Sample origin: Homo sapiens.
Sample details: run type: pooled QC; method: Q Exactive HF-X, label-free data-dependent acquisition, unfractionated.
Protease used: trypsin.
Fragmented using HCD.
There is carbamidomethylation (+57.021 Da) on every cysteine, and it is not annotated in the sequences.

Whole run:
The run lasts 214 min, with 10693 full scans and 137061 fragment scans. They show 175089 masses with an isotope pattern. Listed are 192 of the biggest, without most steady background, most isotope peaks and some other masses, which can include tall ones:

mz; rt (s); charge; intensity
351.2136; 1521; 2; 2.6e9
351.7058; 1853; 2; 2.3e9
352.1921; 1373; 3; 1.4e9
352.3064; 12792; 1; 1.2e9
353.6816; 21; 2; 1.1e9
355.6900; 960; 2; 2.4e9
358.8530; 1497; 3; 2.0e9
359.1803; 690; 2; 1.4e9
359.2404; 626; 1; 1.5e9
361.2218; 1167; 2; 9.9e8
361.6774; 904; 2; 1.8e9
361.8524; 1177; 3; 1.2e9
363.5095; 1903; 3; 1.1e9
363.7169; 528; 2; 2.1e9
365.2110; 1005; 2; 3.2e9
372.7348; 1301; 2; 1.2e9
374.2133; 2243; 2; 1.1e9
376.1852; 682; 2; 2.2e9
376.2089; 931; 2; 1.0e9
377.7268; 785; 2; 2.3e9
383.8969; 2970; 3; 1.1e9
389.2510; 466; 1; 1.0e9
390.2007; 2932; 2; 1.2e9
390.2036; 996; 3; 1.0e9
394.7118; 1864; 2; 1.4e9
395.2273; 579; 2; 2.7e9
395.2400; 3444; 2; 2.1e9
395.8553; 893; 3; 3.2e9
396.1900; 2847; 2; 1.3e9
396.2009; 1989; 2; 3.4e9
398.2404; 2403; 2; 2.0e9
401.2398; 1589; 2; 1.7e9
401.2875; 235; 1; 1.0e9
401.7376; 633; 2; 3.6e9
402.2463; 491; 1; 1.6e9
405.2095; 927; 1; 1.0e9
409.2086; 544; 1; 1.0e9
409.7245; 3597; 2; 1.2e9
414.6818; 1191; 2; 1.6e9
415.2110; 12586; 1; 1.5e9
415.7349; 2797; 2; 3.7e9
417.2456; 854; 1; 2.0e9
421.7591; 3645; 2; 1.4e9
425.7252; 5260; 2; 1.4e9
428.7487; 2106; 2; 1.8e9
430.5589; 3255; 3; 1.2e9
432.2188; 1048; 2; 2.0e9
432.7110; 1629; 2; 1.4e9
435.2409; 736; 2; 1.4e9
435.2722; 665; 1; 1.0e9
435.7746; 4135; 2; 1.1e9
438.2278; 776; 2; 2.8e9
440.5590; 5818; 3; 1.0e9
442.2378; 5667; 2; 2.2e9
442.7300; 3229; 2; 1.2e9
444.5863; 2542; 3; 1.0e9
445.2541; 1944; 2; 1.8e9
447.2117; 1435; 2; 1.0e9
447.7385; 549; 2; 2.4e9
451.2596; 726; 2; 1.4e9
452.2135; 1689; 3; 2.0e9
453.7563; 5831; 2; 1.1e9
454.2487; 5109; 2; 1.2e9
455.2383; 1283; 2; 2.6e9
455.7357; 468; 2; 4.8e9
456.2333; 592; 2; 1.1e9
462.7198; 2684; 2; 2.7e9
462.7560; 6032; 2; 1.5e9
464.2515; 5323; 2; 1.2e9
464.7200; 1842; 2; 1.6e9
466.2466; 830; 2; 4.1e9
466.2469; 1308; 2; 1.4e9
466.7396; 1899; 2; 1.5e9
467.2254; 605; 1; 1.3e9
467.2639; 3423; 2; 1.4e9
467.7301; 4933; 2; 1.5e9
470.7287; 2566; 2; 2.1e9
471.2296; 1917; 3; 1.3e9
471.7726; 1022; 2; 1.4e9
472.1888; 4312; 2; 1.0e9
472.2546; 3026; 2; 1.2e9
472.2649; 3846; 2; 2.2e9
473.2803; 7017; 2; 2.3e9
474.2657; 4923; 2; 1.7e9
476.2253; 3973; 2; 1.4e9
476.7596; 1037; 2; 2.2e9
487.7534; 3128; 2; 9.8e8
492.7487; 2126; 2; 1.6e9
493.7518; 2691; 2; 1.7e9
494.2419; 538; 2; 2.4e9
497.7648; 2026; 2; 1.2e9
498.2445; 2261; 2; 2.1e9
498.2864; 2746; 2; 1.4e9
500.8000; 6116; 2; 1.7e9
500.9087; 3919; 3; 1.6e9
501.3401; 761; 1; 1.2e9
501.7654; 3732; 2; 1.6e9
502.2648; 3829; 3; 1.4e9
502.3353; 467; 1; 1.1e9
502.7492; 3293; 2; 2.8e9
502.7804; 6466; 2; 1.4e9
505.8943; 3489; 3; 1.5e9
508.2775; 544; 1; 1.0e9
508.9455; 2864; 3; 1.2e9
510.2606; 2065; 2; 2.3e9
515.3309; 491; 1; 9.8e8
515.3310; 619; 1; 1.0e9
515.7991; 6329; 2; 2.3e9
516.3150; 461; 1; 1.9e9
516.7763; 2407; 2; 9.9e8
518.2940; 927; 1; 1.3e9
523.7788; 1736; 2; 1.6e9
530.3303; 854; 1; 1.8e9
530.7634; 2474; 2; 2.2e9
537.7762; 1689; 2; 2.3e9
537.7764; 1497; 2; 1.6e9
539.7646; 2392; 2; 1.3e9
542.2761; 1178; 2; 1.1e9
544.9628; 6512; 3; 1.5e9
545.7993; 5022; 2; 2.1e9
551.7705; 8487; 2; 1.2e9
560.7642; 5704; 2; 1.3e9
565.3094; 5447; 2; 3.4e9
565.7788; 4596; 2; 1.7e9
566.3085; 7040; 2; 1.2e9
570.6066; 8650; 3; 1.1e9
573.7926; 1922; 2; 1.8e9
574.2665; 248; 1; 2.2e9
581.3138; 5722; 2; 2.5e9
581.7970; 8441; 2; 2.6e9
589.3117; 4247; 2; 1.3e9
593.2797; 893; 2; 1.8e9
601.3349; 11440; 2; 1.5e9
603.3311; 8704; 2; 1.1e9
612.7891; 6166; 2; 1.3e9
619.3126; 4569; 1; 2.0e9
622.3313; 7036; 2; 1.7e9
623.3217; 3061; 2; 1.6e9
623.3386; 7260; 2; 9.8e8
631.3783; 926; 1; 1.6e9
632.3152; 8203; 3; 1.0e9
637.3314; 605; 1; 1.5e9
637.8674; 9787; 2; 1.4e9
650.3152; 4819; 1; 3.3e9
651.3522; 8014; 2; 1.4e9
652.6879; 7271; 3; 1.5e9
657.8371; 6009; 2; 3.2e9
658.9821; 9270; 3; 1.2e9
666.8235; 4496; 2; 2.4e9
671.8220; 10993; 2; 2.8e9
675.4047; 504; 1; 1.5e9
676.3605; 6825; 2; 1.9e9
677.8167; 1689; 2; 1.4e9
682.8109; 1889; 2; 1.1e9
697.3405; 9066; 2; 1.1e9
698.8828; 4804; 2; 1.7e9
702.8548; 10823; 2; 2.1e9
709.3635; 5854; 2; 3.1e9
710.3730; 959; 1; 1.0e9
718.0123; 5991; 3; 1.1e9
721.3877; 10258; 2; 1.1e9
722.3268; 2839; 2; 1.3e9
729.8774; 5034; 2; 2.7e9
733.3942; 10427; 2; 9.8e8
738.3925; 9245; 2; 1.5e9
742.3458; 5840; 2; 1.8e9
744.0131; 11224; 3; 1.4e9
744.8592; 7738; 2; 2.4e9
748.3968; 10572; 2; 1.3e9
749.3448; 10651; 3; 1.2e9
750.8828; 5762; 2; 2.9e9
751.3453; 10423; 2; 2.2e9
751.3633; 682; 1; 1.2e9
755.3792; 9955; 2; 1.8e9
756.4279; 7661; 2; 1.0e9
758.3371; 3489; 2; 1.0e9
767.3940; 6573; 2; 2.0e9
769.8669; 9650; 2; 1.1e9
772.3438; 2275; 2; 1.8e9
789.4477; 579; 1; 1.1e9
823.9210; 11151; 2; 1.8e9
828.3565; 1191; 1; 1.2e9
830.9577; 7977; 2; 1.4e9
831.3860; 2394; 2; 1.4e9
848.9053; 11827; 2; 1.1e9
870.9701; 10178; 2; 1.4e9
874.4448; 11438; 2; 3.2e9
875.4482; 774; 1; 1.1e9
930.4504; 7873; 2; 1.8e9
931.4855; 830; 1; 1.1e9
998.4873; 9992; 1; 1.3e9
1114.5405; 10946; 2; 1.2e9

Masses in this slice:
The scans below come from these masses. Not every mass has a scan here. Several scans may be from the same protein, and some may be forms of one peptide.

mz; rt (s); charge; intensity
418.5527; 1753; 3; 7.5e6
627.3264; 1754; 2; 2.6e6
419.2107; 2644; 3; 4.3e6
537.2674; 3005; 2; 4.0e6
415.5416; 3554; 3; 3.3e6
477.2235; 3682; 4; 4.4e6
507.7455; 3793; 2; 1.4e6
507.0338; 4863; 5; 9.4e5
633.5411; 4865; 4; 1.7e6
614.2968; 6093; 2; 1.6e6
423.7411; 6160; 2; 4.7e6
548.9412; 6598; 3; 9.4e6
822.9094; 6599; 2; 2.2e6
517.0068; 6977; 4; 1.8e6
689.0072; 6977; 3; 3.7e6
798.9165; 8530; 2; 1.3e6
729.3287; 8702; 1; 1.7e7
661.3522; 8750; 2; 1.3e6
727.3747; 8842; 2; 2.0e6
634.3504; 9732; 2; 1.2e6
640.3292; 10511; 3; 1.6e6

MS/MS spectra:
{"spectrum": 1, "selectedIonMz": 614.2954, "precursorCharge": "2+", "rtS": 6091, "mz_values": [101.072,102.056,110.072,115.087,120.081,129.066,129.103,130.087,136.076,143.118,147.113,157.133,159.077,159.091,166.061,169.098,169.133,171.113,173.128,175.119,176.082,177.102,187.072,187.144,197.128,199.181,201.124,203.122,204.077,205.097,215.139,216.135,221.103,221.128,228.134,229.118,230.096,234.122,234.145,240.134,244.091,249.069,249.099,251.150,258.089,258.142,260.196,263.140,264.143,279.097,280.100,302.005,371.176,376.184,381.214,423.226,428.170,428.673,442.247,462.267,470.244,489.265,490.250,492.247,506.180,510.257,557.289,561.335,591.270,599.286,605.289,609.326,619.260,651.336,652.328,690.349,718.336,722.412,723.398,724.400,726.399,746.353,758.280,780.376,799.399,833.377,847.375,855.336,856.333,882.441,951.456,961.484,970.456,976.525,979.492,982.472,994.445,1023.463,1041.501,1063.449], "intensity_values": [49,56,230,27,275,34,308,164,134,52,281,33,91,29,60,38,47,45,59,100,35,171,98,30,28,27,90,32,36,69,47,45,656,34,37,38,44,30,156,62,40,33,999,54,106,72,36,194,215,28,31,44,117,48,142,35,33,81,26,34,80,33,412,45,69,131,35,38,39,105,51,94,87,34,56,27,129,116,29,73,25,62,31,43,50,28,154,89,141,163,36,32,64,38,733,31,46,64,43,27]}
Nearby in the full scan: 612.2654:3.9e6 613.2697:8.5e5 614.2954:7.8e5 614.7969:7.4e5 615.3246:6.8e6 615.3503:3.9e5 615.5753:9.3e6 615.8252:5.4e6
ID: [Gln->pyro-Glu]-QHPCLVEFSK
Chance of being right: 99%
Source protein: Ryanodine receptor 2 (RYR2, Q92736) (or a close relative)
Fragment assignments: imm. Q 101.072, imm. E 102.056, imm. H 110.072, imm. F 120.081, y1-H2O 129.103, y1-NH3 130.087, y1 147.113, int. VE-CO 201.124, y2-H2O 216.135, a2 221.103, int. VE 229.118, int. PC-CO 230.096, y2 234.145, b2 249.099, int. PC 258.089, int. PCL 371.176, y3 381.214, int. PCLV 470.244, y8++ 490.250, y4-H2O 492.247, b4 506.180, y4 510.257, int. PCLVE 599.286, p-H2O++ 605.289, y5 609.326, b6 718.336, y6 722.412, int. PCLVEF 746.353, b7 847.375, y7 882.441, y8-H2O 961.484, y8 979.492, b8 994.445

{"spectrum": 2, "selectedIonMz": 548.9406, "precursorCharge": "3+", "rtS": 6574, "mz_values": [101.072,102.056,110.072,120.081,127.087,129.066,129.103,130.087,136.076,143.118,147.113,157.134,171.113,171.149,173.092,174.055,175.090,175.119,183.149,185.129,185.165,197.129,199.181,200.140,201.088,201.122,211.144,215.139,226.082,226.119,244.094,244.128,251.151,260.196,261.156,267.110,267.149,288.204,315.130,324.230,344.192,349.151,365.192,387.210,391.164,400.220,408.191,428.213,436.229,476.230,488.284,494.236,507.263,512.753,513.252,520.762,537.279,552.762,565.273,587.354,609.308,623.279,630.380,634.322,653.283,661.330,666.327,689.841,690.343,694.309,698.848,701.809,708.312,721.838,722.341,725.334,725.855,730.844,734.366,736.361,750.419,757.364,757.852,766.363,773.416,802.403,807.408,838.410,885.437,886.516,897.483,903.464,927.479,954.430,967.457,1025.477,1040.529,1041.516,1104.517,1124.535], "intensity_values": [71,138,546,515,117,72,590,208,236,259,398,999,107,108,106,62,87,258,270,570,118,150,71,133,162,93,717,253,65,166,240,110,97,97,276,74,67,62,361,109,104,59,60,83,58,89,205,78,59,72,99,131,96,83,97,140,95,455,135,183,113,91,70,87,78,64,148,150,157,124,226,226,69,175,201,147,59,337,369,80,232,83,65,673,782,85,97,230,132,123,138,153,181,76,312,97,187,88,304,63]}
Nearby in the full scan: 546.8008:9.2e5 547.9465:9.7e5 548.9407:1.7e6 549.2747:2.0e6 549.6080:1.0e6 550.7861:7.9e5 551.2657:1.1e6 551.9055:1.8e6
ID: LAENIHELW[Dioxidation]VM[Oxidation]NK
Chance of being right: 90%
Source protein: Ryanodine receptor 2 (RYR2, Q92736)
Fragment assignments: imm. E 102.056, imm. H 110.072, y1-H2O 129.103, y1-NH3 130.087, y1 147.113, a2 157.134, b2 185.129, y2-NH3 244.128, y2 261.156, int. AEN 315.130, y3-CH4SO 344.192, int. NIH 365.192, y3-NH3 391.164, a4 400.220, y3 408.191, b4 428.213, int. ENIH 494.236, y4 507.263, y8-CH4SO++ 520.762, y8++ 552.762, y9++ 609.308, y10-CH4SO++ 634.322, b6-NH3 661.330, y10++ 666.327, y11-CH4SO++ 698.848, y5-NH3 708.312, y11-H2O++ 721.838, y11-NH3++ 722.341, y5 725.334, y11++ 730.844, y12-CH4SO++ 734.366, y12-H2O++ 757.364, y12-NH3++ 757.852, y12++ 766.363, b7 807.408, y6 838.410, b8-NH3 903.464, y7 967.457, y8 1104.517

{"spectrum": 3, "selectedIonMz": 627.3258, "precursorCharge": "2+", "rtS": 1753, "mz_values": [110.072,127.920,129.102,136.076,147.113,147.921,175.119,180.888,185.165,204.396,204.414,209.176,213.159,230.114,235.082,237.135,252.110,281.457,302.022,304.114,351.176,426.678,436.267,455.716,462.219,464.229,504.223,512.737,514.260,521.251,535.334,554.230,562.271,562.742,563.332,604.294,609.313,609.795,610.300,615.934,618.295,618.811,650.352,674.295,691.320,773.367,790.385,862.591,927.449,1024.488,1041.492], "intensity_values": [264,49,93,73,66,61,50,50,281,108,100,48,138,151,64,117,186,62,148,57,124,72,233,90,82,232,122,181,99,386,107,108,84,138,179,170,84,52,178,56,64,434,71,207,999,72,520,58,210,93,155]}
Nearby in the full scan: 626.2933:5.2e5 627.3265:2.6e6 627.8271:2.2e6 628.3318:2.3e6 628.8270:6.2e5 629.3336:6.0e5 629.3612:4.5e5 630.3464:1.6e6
ID: LVNHVSSMRPN
Chance of being right: 99%
Source protein: Ryanodine receptor 2 (RYR2, Q92736)
Fragment assignments: imm. H 110.072, a2 185.165, b2 213.159, y2 230.114, int. HV 237.135, int. NH 252.110, int. VNH 351.176, y8-NH3++ 455.716, y8++ 464.229, y9-NH3++ 512.737, y9++ 521.251, a5 535.334, y10-NH3++ 562.271, b5 563.332, y5 604.294, p-NH3++ 618.811, y6-NH3 674.295, y6 691.320, y7-NH3 773.367, y7 790.385, y8 927.449, y9 1041.492

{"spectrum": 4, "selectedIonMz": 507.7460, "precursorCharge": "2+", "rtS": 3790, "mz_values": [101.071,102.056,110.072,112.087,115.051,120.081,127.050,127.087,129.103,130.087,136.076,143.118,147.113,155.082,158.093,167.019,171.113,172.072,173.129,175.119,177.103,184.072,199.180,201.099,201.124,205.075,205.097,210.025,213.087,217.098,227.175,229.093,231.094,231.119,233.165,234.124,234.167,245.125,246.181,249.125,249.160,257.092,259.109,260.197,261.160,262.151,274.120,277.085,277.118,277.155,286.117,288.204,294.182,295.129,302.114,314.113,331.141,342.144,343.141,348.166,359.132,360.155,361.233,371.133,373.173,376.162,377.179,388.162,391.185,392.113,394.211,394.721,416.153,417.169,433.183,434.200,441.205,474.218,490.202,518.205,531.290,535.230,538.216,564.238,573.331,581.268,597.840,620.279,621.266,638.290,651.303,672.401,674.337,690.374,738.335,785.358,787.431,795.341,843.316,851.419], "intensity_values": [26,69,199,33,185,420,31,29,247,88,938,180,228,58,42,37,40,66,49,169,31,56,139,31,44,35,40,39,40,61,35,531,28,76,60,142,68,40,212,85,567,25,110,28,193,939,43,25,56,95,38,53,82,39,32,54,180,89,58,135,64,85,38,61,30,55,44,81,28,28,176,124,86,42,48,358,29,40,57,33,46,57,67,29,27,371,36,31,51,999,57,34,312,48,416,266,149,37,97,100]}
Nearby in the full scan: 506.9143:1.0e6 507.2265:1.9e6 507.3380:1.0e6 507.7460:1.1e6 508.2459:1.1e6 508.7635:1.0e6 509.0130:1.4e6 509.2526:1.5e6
ID: YLSLM[Oxidation]EDK
Chance of being right: 99%
Source protein: Ryanodine receptor 2 (RYR2, Q92736)
Fragment assignments: imm. E 102.056, y1-H2O 129.103, y1-NH3 130.087, imm. Y 136.076, y1 147.113, a2 249.160, b2 277.155, y3-H2O 373.173, y3 391.185, int. M[Oxidation]ED 392.113, y4-CH4SO 474.218, y4 538.216, y5 651.303, y6-CH4SO 674.337, y6 738.335, y7 851.419
Probable second peptide in the scan: GGNFGFGDSR [z=2] - b2 115.051, y1 175.119, b3 229.093, y2 262.151, b4 376.162, y3 377.179, b5 433.183, y4 434.200, y5 581.268, y6 638.290, y7 785.358

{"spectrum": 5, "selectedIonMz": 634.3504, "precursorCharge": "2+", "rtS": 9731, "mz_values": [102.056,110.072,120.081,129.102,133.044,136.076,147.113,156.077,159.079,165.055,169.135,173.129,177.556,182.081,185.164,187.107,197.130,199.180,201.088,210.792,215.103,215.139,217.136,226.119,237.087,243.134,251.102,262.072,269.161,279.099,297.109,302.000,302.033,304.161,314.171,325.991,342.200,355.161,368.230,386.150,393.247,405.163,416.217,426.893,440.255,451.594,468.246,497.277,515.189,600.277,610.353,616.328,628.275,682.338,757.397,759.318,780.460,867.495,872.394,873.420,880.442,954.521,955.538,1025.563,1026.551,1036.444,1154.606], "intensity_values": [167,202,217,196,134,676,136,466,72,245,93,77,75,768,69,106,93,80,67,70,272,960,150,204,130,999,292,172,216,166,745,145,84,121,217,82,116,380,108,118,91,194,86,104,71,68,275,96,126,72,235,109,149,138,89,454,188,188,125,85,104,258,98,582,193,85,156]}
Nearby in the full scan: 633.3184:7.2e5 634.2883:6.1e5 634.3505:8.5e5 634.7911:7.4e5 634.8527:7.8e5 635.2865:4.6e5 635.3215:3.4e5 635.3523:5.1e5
ID: LEASSGILEVLH
Chance of being right: 99%
Source protein: Ryanodine receptor 2 (RYR2, Q92736)
Fragment assignments: imm. E 102.056, imm. H 110.072, y1 156.077, a2 215.139, b2 243.134, y2 269.161, b3 314.171, int. LEV 342.200, y3 368.230, y4 497.277, y5 610.353, y7 780.460, y8 867.495, y9 954.521, y10 1025.563, y11 1154.606

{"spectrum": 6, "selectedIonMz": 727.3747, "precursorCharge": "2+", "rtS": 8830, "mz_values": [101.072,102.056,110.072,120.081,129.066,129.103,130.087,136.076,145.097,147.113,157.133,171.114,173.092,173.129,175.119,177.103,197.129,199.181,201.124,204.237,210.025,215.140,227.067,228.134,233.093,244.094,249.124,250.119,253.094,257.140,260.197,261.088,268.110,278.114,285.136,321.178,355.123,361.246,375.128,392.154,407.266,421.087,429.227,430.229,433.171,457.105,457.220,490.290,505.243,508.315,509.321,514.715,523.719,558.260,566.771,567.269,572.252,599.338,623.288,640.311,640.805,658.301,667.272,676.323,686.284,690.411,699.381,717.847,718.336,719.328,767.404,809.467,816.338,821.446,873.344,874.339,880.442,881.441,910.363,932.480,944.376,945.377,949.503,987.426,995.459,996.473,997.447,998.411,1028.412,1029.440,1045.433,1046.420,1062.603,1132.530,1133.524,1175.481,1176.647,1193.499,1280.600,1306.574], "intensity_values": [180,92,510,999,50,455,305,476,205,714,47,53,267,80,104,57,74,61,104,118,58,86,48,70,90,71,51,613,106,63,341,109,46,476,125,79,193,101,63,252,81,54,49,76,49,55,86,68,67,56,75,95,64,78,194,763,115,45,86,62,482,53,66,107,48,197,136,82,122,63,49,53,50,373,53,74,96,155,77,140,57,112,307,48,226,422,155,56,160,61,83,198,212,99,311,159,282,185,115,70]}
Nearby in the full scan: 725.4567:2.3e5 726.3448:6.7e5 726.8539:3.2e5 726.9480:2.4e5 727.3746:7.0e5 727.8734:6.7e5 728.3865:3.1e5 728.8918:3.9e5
ID: NYNLQMSLETLK
Chance of being right: 99%
Source protein: Ryanodine receptor 2 (RYR2, Q92736)
Fragment assignments: imm. Q 101.072, imm. E 102.056, y1-H2O 129.103, y1-NH3 130.087, imm. Y 136.076, y1 147.113, a2 250.119, y2 260.197, b2-NH3 261.088, b2 278.114, y3 361.246, b3-NH3 375.128, b3 392.154, y4 490.290, b4 505.243, y6 690.411, y7 821.446, y8-NH3 932.480, y8 949.503, y9 1062.603, y10 1176.647

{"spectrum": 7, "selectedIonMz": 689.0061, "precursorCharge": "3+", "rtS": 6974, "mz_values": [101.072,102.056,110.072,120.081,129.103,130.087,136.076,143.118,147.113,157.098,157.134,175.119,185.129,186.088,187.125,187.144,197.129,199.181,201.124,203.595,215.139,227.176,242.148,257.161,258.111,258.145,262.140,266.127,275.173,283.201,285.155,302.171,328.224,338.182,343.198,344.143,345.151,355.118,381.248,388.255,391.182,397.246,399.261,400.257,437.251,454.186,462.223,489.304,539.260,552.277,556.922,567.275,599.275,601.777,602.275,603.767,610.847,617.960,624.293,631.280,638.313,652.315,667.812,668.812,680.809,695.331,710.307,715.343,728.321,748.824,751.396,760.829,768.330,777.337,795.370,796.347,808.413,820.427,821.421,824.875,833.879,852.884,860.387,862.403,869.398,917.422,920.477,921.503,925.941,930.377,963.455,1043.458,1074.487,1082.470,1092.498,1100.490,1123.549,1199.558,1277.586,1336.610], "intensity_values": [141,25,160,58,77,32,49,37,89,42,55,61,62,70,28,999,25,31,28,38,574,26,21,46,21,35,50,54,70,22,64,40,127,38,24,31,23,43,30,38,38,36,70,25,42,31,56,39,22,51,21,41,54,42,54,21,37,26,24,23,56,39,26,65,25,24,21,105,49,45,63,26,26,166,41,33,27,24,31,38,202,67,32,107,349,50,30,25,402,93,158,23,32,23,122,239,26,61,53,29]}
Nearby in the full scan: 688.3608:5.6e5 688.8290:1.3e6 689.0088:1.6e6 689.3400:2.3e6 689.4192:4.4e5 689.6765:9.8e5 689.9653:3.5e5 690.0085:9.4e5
ID: TLLALGCHVGISDEHAEDK
Chance of being right: 99%
Source protein: Ryanodine receptor 2 (RYR2, Q92736)
Fragment assignments: imm. E 102.056, imm. H 110.072, y1-H2O 129.103, y1-NH3 130.087, y1 147.113, int. LA-CO 157.134, int. LA 185.129, a2 187.144, b2-H2O 197.129, int. LL-CO 199.181, int. IS 201.124, b2 215.139, int. LL 227.176, int. ALG 242.148, int. GIS 258.145, y2 262.140, b3 328.224, int. GCH 355.118, b4-H2O 381.248, y3 391.182, b4 399.261, int. GCHV 454.186, y4 462.223, y5 599.275, y12++ 668.812, y6-H2O 710.307, y6 728.321, y13++ 748.824, y14-H2O++ 768.330, y14++ 777.337, y15-H2O++ 824.875, y15++ 833.879, y16-H2O++ 860.387, y16++ 869.398, y17-NH3++ 917.422, y17++ 925.941, y8 930.377, y9 1043.458, y10-H2O 1082.470, y10 1100.490, y11 1199.558, y12 1336.610
Probable second peptide in the scan: VGQETFYDVYR [z=2] - b2 157.098, y1 175.119, b3 285.155, y2 338.182, y3 437.251, y4 552.277, y5 715.343, y7 963.455, y8 1092.498, y10 1277.586

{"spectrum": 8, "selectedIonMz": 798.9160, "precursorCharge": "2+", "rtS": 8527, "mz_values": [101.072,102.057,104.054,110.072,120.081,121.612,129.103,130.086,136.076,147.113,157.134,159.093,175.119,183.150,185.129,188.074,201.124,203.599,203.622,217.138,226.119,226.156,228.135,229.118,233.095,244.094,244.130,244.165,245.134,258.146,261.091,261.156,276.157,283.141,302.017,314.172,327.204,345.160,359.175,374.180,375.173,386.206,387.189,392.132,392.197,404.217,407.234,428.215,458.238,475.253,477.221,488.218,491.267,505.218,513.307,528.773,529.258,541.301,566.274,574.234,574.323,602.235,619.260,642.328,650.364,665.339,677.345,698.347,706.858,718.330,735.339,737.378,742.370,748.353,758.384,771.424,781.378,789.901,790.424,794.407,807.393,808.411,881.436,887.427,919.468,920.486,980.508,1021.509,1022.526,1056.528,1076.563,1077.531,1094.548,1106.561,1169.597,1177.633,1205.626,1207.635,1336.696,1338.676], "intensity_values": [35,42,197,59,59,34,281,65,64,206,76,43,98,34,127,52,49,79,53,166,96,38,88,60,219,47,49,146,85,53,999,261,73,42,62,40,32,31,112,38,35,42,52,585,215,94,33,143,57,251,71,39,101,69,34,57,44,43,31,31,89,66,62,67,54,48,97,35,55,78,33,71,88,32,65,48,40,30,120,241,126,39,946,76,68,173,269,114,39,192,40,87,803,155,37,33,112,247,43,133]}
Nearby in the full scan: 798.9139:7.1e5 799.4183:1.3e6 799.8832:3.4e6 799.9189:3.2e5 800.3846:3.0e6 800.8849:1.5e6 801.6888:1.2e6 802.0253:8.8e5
Compared with scan 2, the neutral mass is about 47.98 Da lighter. Recurring here: that scan's b2, b4, b7, y1 and y2. Moved by the same mass, divided by the ion's charge: that scan's y5 to 677.345, y6 to 790.424, y7 to 919.468, y8 to 1056.528, y8++ to 528.773.
ID: LAENIHELWVMNK
Chance of being right: 99%
Source protein: Ryanodine receptor 2 (RYR2, Q92736)
Fragment assignments: imm. E 102.057, imm. M 104.054, imm. H 110.072, y1-H2O 129.103, y1-NH3 130.086, y1 147.113, a2 157.134, imm. W 159.093, b2 185.129, y2-NH3 244.130, y2 261.156, b3 314.172, int. VMN 345.160, y3-NH3 375.173, y3 392.197, b4 428.215, y4 491.267, a5 513.307, y8++ 528.773, b5 541.301, int. HELW 566.274, y10++ 642.328, y5 677.345, y11-NH3++ 698.347, y11++ 706.858, y12++ 742.370, p-H2O++ 789.901, y6 790.424, b7 807.393, y7 919.468, b8 920.486, y8 1056.528, b9 1106.561, y9 1169.597, a10 1177.633, b10 1205.626, b11 1336.696
Probable second peptide in the scan: MEMINVSGYVAQEK [z=2] - b2 261.091, y2 276.157, b3 392.132, y3 404.217, y4 475.253, b4 505.218, y5 574.323, b5 619.260, b6 718.330, y7 794.407, y8 881.436, y9 980.508, y10 1094.548, y11 1207.635, y12 1338.676

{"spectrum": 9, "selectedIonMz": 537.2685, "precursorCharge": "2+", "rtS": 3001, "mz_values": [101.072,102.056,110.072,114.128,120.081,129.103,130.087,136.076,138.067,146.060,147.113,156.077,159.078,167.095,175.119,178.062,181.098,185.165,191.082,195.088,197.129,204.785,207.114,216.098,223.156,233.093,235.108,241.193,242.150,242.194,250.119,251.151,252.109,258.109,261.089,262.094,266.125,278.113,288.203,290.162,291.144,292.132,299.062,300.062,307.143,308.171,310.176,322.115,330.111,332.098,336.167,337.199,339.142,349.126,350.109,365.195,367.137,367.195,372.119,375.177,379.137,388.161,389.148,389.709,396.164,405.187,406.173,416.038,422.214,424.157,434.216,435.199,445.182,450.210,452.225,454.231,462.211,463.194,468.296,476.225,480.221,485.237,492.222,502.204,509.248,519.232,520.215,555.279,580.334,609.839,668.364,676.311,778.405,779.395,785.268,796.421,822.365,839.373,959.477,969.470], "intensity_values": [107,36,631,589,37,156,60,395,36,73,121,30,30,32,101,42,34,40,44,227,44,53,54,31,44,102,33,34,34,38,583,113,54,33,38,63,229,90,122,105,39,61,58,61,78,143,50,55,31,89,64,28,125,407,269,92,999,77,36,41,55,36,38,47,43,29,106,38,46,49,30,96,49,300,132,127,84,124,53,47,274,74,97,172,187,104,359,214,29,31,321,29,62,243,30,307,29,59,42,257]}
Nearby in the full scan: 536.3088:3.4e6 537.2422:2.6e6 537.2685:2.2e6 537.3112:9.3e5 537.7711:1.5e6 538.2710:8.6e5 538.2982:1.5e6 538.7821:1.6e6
ID: NYQLTSGYK
Chance of being right: 99%
Source protein: Ryanodine receptor 2 (RYR2, Q92736)
Fragment assignments: imm. Q 101.072, y1-H2O 129.103, y1-NH3 130.087, imm. Y 136.076, y1 147.113, a2 250.119, b2-NH3 261.089, b2 278.113, y2 310.176, y3 367.195, b3-H2O 388.161, b3-NH3 389.148, y7-H2O++ 389.709, b3 406.173, y4 454.231, y5 555.279, y6 668.364, y7-H2O 778.405, y7-NH3 779.395, y7 796.421, y8 959.477

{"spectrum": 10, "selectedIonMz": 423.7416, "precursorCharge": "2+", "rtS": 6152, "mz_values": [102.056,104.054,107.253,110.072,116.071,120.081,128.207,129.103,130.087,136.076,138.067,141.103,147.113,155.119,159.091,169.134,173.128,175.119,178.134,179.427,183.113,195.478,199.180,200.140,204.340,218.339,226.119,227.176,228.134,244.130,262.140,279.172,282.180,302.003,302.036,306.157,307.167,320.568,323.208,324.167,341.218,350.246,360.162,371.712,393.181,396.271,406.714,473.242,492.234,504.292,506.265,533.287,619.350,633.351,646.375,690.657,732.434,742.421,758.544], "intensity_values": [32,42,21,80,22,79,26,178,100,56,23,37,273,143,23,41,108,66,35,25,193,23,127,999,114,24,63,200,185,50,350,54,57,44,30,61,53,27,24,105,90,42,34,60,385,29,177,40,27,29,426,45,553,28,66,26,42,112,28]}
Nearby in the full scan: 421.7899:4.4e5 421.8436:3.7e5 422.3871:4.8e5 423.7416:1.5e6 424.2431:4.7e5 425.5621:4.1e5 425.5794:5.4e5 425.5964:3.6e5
ID: NLLLMDK
Chance of being right: 99%
Source protein: Ryanodine receptor 2 (RYR2, Q92736)
Fragment assignments: imm. M 104.054, y1-H2O 129.103, y1-NH3 130.087, y1 147.113, int. LL-CO 199.180, a2 200.140, int. LL 227.176, b2 228.134, y2-H2O 244.130, y2 262.140, b3-H2O 323.208, b3 341.218, int. LMD 360.162, y3 393.181, int. LLMD 473.242, y4 506.265, y5 619.350, y6 732.434

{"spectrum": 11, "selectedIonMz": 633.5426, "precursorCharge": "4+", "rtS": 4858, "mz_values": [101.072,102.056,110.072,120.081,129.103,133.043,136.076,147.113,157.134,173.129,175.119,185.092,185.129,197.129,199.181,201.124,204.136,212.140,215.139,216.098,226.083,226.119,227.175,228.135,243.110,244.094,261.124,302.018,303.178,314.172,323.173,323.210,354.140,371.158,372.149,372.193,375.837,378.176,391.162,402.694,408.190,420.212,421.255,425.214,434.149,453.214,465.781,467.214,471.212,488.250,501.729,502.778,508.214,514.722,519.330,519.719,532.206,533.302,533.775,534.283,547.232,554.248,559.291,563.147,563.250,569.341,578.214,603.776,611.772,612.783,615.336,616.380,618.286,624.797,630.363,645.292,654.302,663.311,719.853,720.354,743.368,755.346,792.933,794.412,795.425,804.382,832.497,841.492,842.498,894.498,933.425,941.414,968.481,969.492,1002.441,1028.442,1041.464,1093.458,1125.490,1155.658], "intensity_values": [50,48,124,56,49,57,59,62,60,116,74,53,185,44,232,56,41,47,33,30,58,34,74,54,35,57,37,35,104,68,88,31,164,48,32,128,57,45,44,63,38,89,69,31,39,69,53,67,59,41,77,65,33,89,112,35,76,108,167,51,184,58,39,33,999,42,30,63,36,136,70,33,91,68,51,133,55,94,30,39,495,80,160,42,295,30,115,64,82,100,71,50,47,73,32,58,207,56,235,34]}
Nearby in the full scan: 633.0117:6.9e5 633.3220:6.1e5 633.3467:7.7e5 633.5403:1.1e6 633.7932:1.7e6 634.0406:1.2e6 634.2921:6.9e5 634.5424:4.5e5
ID: LLHGHMDECLTVPSGEHGEEQR
Chance of being right: 99%
Source protein: Ryanodine receptor 2 (RYR2, Q92736)
Fragment assignments: imm. Q 101.072, imm. E 102.056, imm. H 110.072, imm. C(cam) 133.043, int. TV-CO 173.129, y1 175.119, int. PS 185.092, int. VP 197.129, a2 199.181, int. TV 201.124, int. LT 215.139, b2 227.175, y2 303.178, int. PSGE 371.158, y10+++ 375.837, y6++ 378.176, b7++ 402.694, b4 421.255, b8++ 467.214, y8++ 471.212, int. PSGEH 508.214, y9++ 514.722, b9++ 547.232, y10-H2O++ 554.248, y10++ 563.250, b10++ 603.776, y11++ 612.783, y5 618.286, b11-H2O++ 645.292, b11++ 654.302, y12++ 663.311, y13++ 719.853, y13++ iso1 720.354, y6 755.346, b7 804.382, b8 933.425, y8 941.414, y9 1028.442, b19-H2O++ 1041.464, b9 1093.458, y10 1125.490
Probable second peptide in the scan: ENQVYVLSEGK [z=2] - y1 147.113, y2 204.136, b2 244.094, b3 372.149, y4 420.212, y7 795.425, y8 894.498

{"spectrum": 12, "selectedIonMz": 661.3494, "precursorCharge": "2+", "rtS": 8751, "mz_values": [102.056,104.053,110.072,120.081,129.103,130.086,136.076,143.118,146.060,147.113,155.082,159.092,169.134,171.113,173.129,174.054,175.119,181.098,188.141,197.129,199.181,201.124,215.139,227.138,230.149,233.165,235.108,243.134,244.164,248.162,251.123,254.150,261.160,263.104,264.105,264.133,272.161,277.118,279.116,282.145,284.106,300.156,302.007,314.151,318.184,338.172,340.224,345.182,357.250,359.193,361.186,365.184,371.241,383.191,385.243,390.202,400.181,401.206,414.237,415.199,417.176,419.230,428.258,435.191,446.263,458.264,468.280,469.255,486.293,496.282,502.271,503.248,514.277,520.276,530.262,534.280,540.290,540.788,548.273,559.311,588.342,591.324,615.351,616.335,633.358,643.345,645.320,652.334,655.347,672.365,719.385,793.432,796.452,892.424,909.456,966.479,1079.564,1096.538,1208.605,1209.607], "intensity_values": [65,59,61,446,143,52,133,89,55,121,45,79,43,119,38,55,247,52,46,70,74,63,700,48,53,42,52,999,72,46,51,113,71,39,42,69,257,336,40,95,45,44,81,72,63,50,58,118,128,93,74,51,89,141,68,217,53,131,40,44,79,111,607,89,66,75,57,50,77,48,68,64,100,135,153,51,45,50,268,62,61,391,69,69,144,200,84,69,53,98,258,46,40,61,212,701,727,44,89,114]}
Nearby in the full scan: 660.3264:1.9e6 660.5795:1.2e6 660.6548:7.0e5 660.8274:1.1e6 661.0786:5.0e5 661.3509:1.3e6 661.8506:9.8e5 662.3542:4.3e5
ID: IELGW[Trp->Kynurenin]QYGPVR
Chance of being right: 90%
Source protein: Ryanodine receptor 2 (RYR2, Q92736)
Fragment assignments: imm. E 102.056, imm. Y 136.076, int. LG-CO 143.118, int. GP 155.082, imm. W 159.092, int. PV-CO 169.134, int. LG 171.113, y1 175.119, int. PV 197.129, a2 215.139, b2 243.134, int. GPV 254.150, int. ELG-H2O 282.145, int. ELG 300.156, int. LGW[Trp->Kynurenin] 361.186, y3 371.241, y4 428.258, y9++ 540.290, y9++ iso1 540.788, y5 591.324, y6 719.385, y7-NH3 892.424, y7 909.456, y8 966.479, y9 1079.564, y10 1208.605, y10 iso1 1209.607

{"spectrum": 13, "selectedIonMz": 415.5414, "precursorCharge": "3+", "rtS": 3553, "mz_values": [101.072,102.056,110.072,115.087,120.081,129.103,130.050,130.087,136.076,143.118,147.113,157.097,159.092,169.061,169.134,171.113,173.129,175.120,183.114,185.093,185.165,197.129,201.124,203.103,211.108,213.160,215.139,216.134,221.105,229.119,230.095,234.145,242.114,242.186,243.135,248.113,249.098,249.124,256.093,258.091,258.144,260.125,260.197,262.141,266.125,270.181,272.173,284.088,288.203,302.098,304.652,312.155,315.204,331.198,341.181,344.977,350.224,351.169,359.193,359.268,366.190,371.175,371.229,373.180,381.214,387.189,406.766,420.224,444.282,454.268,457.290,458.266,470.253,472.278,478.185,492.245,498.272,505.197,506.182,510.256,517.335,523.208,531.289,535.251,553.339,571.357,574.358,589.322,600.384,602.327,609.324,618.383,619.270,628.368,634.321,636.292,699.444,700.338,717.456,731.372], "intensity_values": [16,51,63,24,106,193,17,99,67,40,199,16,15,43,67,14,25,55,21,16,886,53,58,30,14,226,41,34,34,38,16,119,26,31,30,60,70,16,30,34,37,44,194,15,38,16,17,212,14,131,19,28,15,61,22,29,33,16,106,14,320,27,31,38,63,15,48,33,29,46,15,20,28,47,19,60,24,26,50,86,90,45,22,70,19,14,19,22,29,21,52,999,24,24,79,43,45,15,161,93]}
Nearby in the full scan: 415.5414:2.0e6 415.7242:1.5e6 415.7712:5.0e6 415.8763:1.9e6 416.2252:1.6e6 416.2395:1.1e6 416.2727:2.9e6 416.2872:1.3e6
Against scan 1, the neutral mass is about 17.03 Da heavier. Shared peaks include that scan's y1, y2, y3, y4 and y5. Moved by the same mass: that scan's b2 to 266.125, b4 to 523.208.
ID: QHPCLVEFSK
Chance of being right: 99%
Source protein: Ryanodine receptor 2 (RYR2, Q92736) (or a close relative)
Fragment assignments: a1 101.072, imm. E 102.056, imm. H 110.072, imm. F 120.081, y1-H2O 129.103, y1-NH3 130.087, y1 147.113, y2-H2O 216.134, y2 234.145, b2-H2O 248.113, b2-NH3 249.098, b2 266.125, y3 381.214, y4-H2O 492.245, b4-H2O 505.197, b4-NH3 506.182, y4 510.256, b4 523.208, y5 609.324, b5-NH3 619.270, b5 636.292

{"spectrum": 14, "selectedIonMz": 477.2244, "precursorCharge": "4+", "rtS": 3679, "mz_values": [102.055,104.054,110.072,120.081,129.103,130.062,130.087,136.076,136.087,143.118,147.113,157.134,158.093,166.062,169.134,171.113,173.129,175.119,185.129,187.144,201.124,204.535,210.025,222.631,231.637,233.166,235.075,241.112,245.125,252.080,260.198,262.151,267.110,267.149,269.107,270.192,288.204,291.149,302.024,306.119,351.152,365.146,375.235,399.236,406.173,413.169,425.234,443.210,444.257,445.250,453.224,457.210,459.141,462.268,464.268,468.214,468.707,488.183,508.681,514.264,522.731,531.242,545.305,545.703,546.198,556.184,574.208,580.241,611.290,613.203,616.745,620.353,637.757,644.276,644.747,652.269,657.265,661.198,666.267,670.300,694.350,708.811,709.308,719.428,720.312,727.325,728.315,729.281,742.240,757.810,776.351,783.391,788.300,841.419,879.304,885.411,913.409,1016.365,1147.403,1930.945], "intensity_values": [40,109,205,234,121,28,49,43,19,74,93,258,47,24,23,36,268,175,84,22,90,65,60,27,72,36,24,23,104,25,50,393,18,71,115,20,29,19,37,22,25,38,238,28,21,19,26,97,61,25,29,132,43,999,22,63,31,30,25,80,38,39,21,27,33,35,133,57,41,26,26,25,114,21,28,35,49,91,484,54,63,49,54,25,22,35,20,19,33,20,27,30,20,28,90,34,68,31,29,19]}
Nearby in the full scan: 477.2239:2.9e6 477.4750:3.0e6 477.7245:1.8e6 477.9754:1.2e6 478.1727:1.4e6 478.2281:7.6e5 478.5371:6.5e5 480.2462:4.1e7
ID: AIMHHEGHMDDGISLSR
Chance of being right: 99%
Source protein: Ryanodine receptor 2 (RYR2, Q92736)
Fragment assignments: imm. E 102.055, imm. M 104.054, imm. H 110.072, int. GI-CO 143.118, a2 157.134, y1-NH3 158.093, int. GI 171.113, int. IS-CO 173.129, y1 175.119, b2 185.129, int. IS 201.124, y4-H2O++ 222.631, y4++ 231.637, int. MH-CO 241.112, y2-NH3 245.125, y2 262.151, int. HE 267.110, int. MH 269.107, y3 375.235, a4 425.234, y4-H2O 444.257, b4 453.224, b8++ 457.210, y4 462.268, b9++ 522.731, b10++ 580.241, b11++ 637.757, b12-H2O++ 657.265, b12++ 666.267, y13++ 727.325, b7 776.351, a8 885.411, b8 913.409

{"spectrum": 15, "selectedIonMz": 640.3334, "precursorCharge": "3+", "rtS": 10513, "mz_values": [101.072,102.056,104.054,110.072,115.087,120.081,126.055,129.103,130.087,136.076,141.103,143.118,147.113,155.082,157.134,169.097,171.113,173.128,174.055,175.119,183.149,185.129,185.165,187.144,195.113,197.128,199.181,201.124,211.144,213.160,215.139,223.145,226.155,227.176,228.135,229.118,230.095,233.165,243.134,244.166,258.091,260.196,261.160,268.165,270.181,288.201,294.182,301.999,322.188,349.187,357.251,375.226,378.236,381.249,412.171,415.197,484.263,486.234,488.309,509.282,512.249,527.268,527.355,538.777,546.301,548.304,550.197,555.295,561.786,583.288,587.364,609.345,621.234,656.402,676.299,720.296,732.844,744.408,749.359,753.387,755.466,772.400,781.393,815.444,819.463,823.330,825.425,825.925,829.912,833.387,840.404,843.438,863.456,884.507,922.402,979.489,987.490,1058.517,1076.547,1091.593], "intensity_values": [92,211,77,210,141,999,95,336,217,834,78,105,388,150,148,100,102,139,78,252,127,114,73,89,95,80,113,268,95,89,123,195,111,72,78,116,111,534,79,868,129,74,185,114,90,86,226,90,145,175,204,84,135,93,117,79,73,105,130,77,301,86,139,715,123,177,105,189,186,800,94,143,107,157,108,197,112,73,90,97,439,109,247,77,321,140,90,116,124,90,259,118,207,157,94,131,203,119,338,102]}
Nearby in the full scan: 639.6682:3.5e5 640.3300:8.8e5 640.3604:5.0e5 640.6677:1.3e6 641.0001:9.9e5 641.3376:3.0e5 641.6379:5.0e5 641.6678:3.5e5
ID: FLPPPGYAPCYEAVLPK
Chance of being right: 99%
Source protein: Ryanodine receptor 2 (RYR2, Q92736)
Fragment assignments: imm. E 102.056, imm. F 120.081, y1-H2O 129.103, y1-NH3 130.087, imm. Y 136.076, y1 147.113, y2-H2O 226.155, a2 233.165, y2 244.166, b2 261.160, int. PPPG 349.187, y3 357.251, int. AVLP 381.249, int. PPGY 415.197, int. PPGYA 486.234, int. PPPGY 512.249, y5 527.355, y9++ 538.777, int. PCYE 550.197, int. PPPGYA 583.288, b6 609.345, int. PCYEA 621.234, y6 656.402, a7 744.408, b7 772.400, y14++ 781.393, a8 815.444, y7 819.463, b8-H2O 825.425, y15++ 829.912, b8 843.438, y8 979.489, y9 1076.547

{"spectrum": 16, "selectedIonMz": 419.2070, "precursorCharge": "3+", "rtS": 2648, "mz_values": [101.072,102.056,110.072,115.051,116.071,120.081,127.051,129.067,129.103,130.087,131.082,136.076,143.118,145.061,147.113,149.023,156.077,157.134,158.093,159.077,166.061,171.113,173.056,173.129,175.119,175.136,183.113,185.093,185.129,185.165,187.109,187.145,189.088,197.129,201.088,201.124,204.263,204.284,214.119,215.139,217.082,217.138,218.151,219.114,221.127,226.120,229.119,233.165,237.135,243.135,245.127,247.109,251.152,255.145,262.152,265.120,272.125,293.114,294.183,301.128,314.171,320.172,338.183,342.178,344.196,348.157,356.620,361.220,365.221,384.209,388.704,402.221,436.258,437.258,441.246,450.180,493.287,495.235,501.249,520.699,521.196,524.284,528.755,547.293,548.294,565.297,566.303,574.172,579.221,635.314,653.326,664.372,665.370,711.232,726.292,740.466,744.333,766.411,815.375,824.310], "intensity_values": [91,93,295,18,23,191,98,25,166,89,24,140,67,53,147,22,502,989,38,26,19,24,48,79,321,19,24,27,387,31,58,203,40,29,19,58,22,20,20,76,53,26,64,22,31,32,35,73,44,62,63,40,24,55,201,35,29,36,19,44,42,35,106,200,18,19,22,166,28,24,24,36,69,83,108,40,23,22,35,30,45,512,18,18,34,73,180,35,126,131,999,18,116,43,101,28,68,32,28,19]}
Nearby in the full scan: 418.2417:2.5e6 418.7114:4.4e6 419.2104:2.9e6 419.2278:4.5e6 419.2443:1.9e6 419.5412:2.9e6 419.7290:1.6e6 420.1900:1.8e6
ID: TVHYEGGAVSVH
Chance of being right: 99%
Source protein: Ryanodine receptor 2 (RYR2, Q92736)
Fragment assignments: imm. E 102.056, imm. H 110.072, imm. Y 136.076, y1 156.077, a2 173.129, b2-H2O 183.113, b2 201.124, y4++ 221.127, y2-H2O 237.135, y2 255.145, b3-H2O 320.172, b3 338.183, y3 342.178, y4 441.246, b4 501.249, b7 744.333, b8 815.375

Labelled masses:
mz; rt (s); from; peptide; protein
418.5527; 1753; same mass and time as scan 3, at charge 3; LVNHVSSMRPN; RYR2
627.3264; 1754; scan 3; LVNHVSSMRPN; RYR2
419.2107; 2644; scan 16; TVHYEGGAVSVH; RYR2
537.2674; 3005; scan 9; NYQLTSGYK; RYR2
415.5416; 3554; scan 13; QHPCLVEFSK; RYR2 (or a close relative)
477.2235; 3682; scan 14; AIMHHEGHMDDGISLSR; RYR2
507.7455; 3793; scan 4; YLSLM[Oxidation]EDK; RYR2
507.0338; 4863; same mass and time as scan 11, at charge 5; LLHGHMDECLTVPSGEHGEEQR; RYR2
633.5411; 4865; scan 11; LLHGHMDECLTVPSGEHGEEQR; RYR2
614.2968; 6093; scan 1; [Gln->pyro-Glu]-QHPCLVEFSK; RYR2 (or a close relative)
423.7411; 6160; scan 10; NLLLMDK; RYR2
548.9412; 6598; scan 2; LAENIHELW[Dioxidation]VM[Oxidation]NK; RYR2
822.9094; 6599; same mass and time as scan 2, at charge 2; LAENIHELW[Dioxidation]VM[Oxidation]NK; RYR2
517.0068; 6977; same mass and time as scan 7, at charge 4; TLLALGCHVGISDEHAEDK; RYR2
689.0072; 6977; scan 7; TLLALGCHVGISDEHAEDK; RYR2
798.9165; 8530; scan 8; LAENIHELWVMNK; RYR2
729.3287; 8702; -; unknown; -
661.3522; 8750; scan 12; IELGW[Trp->Kynurenin]QYGPVR; RYR2
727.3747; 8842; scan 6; NYNLQMSLETLK; RYR2
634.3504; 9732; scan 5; LEASSGILEVLH; RYR2
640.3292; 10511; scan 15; FLPPPGYAPCYEAVLPK; RYR2

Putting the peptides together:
- Scans 1, 2, 3, 4, 5, 6, 7, 8, 9, 10, 11, 12, 13, 14, 15 and 16: 14 peptides of Ryanodine receptor 2 (RYR2, Q92736). These scans cover residues 236-257, 259-270, 305-319, 391-407, 565-576, 648-658, 813-829, 885-908, 914-923, 930-960 and 969-977 of its 4967 residues. 1 of the peptides could also come from a close relative.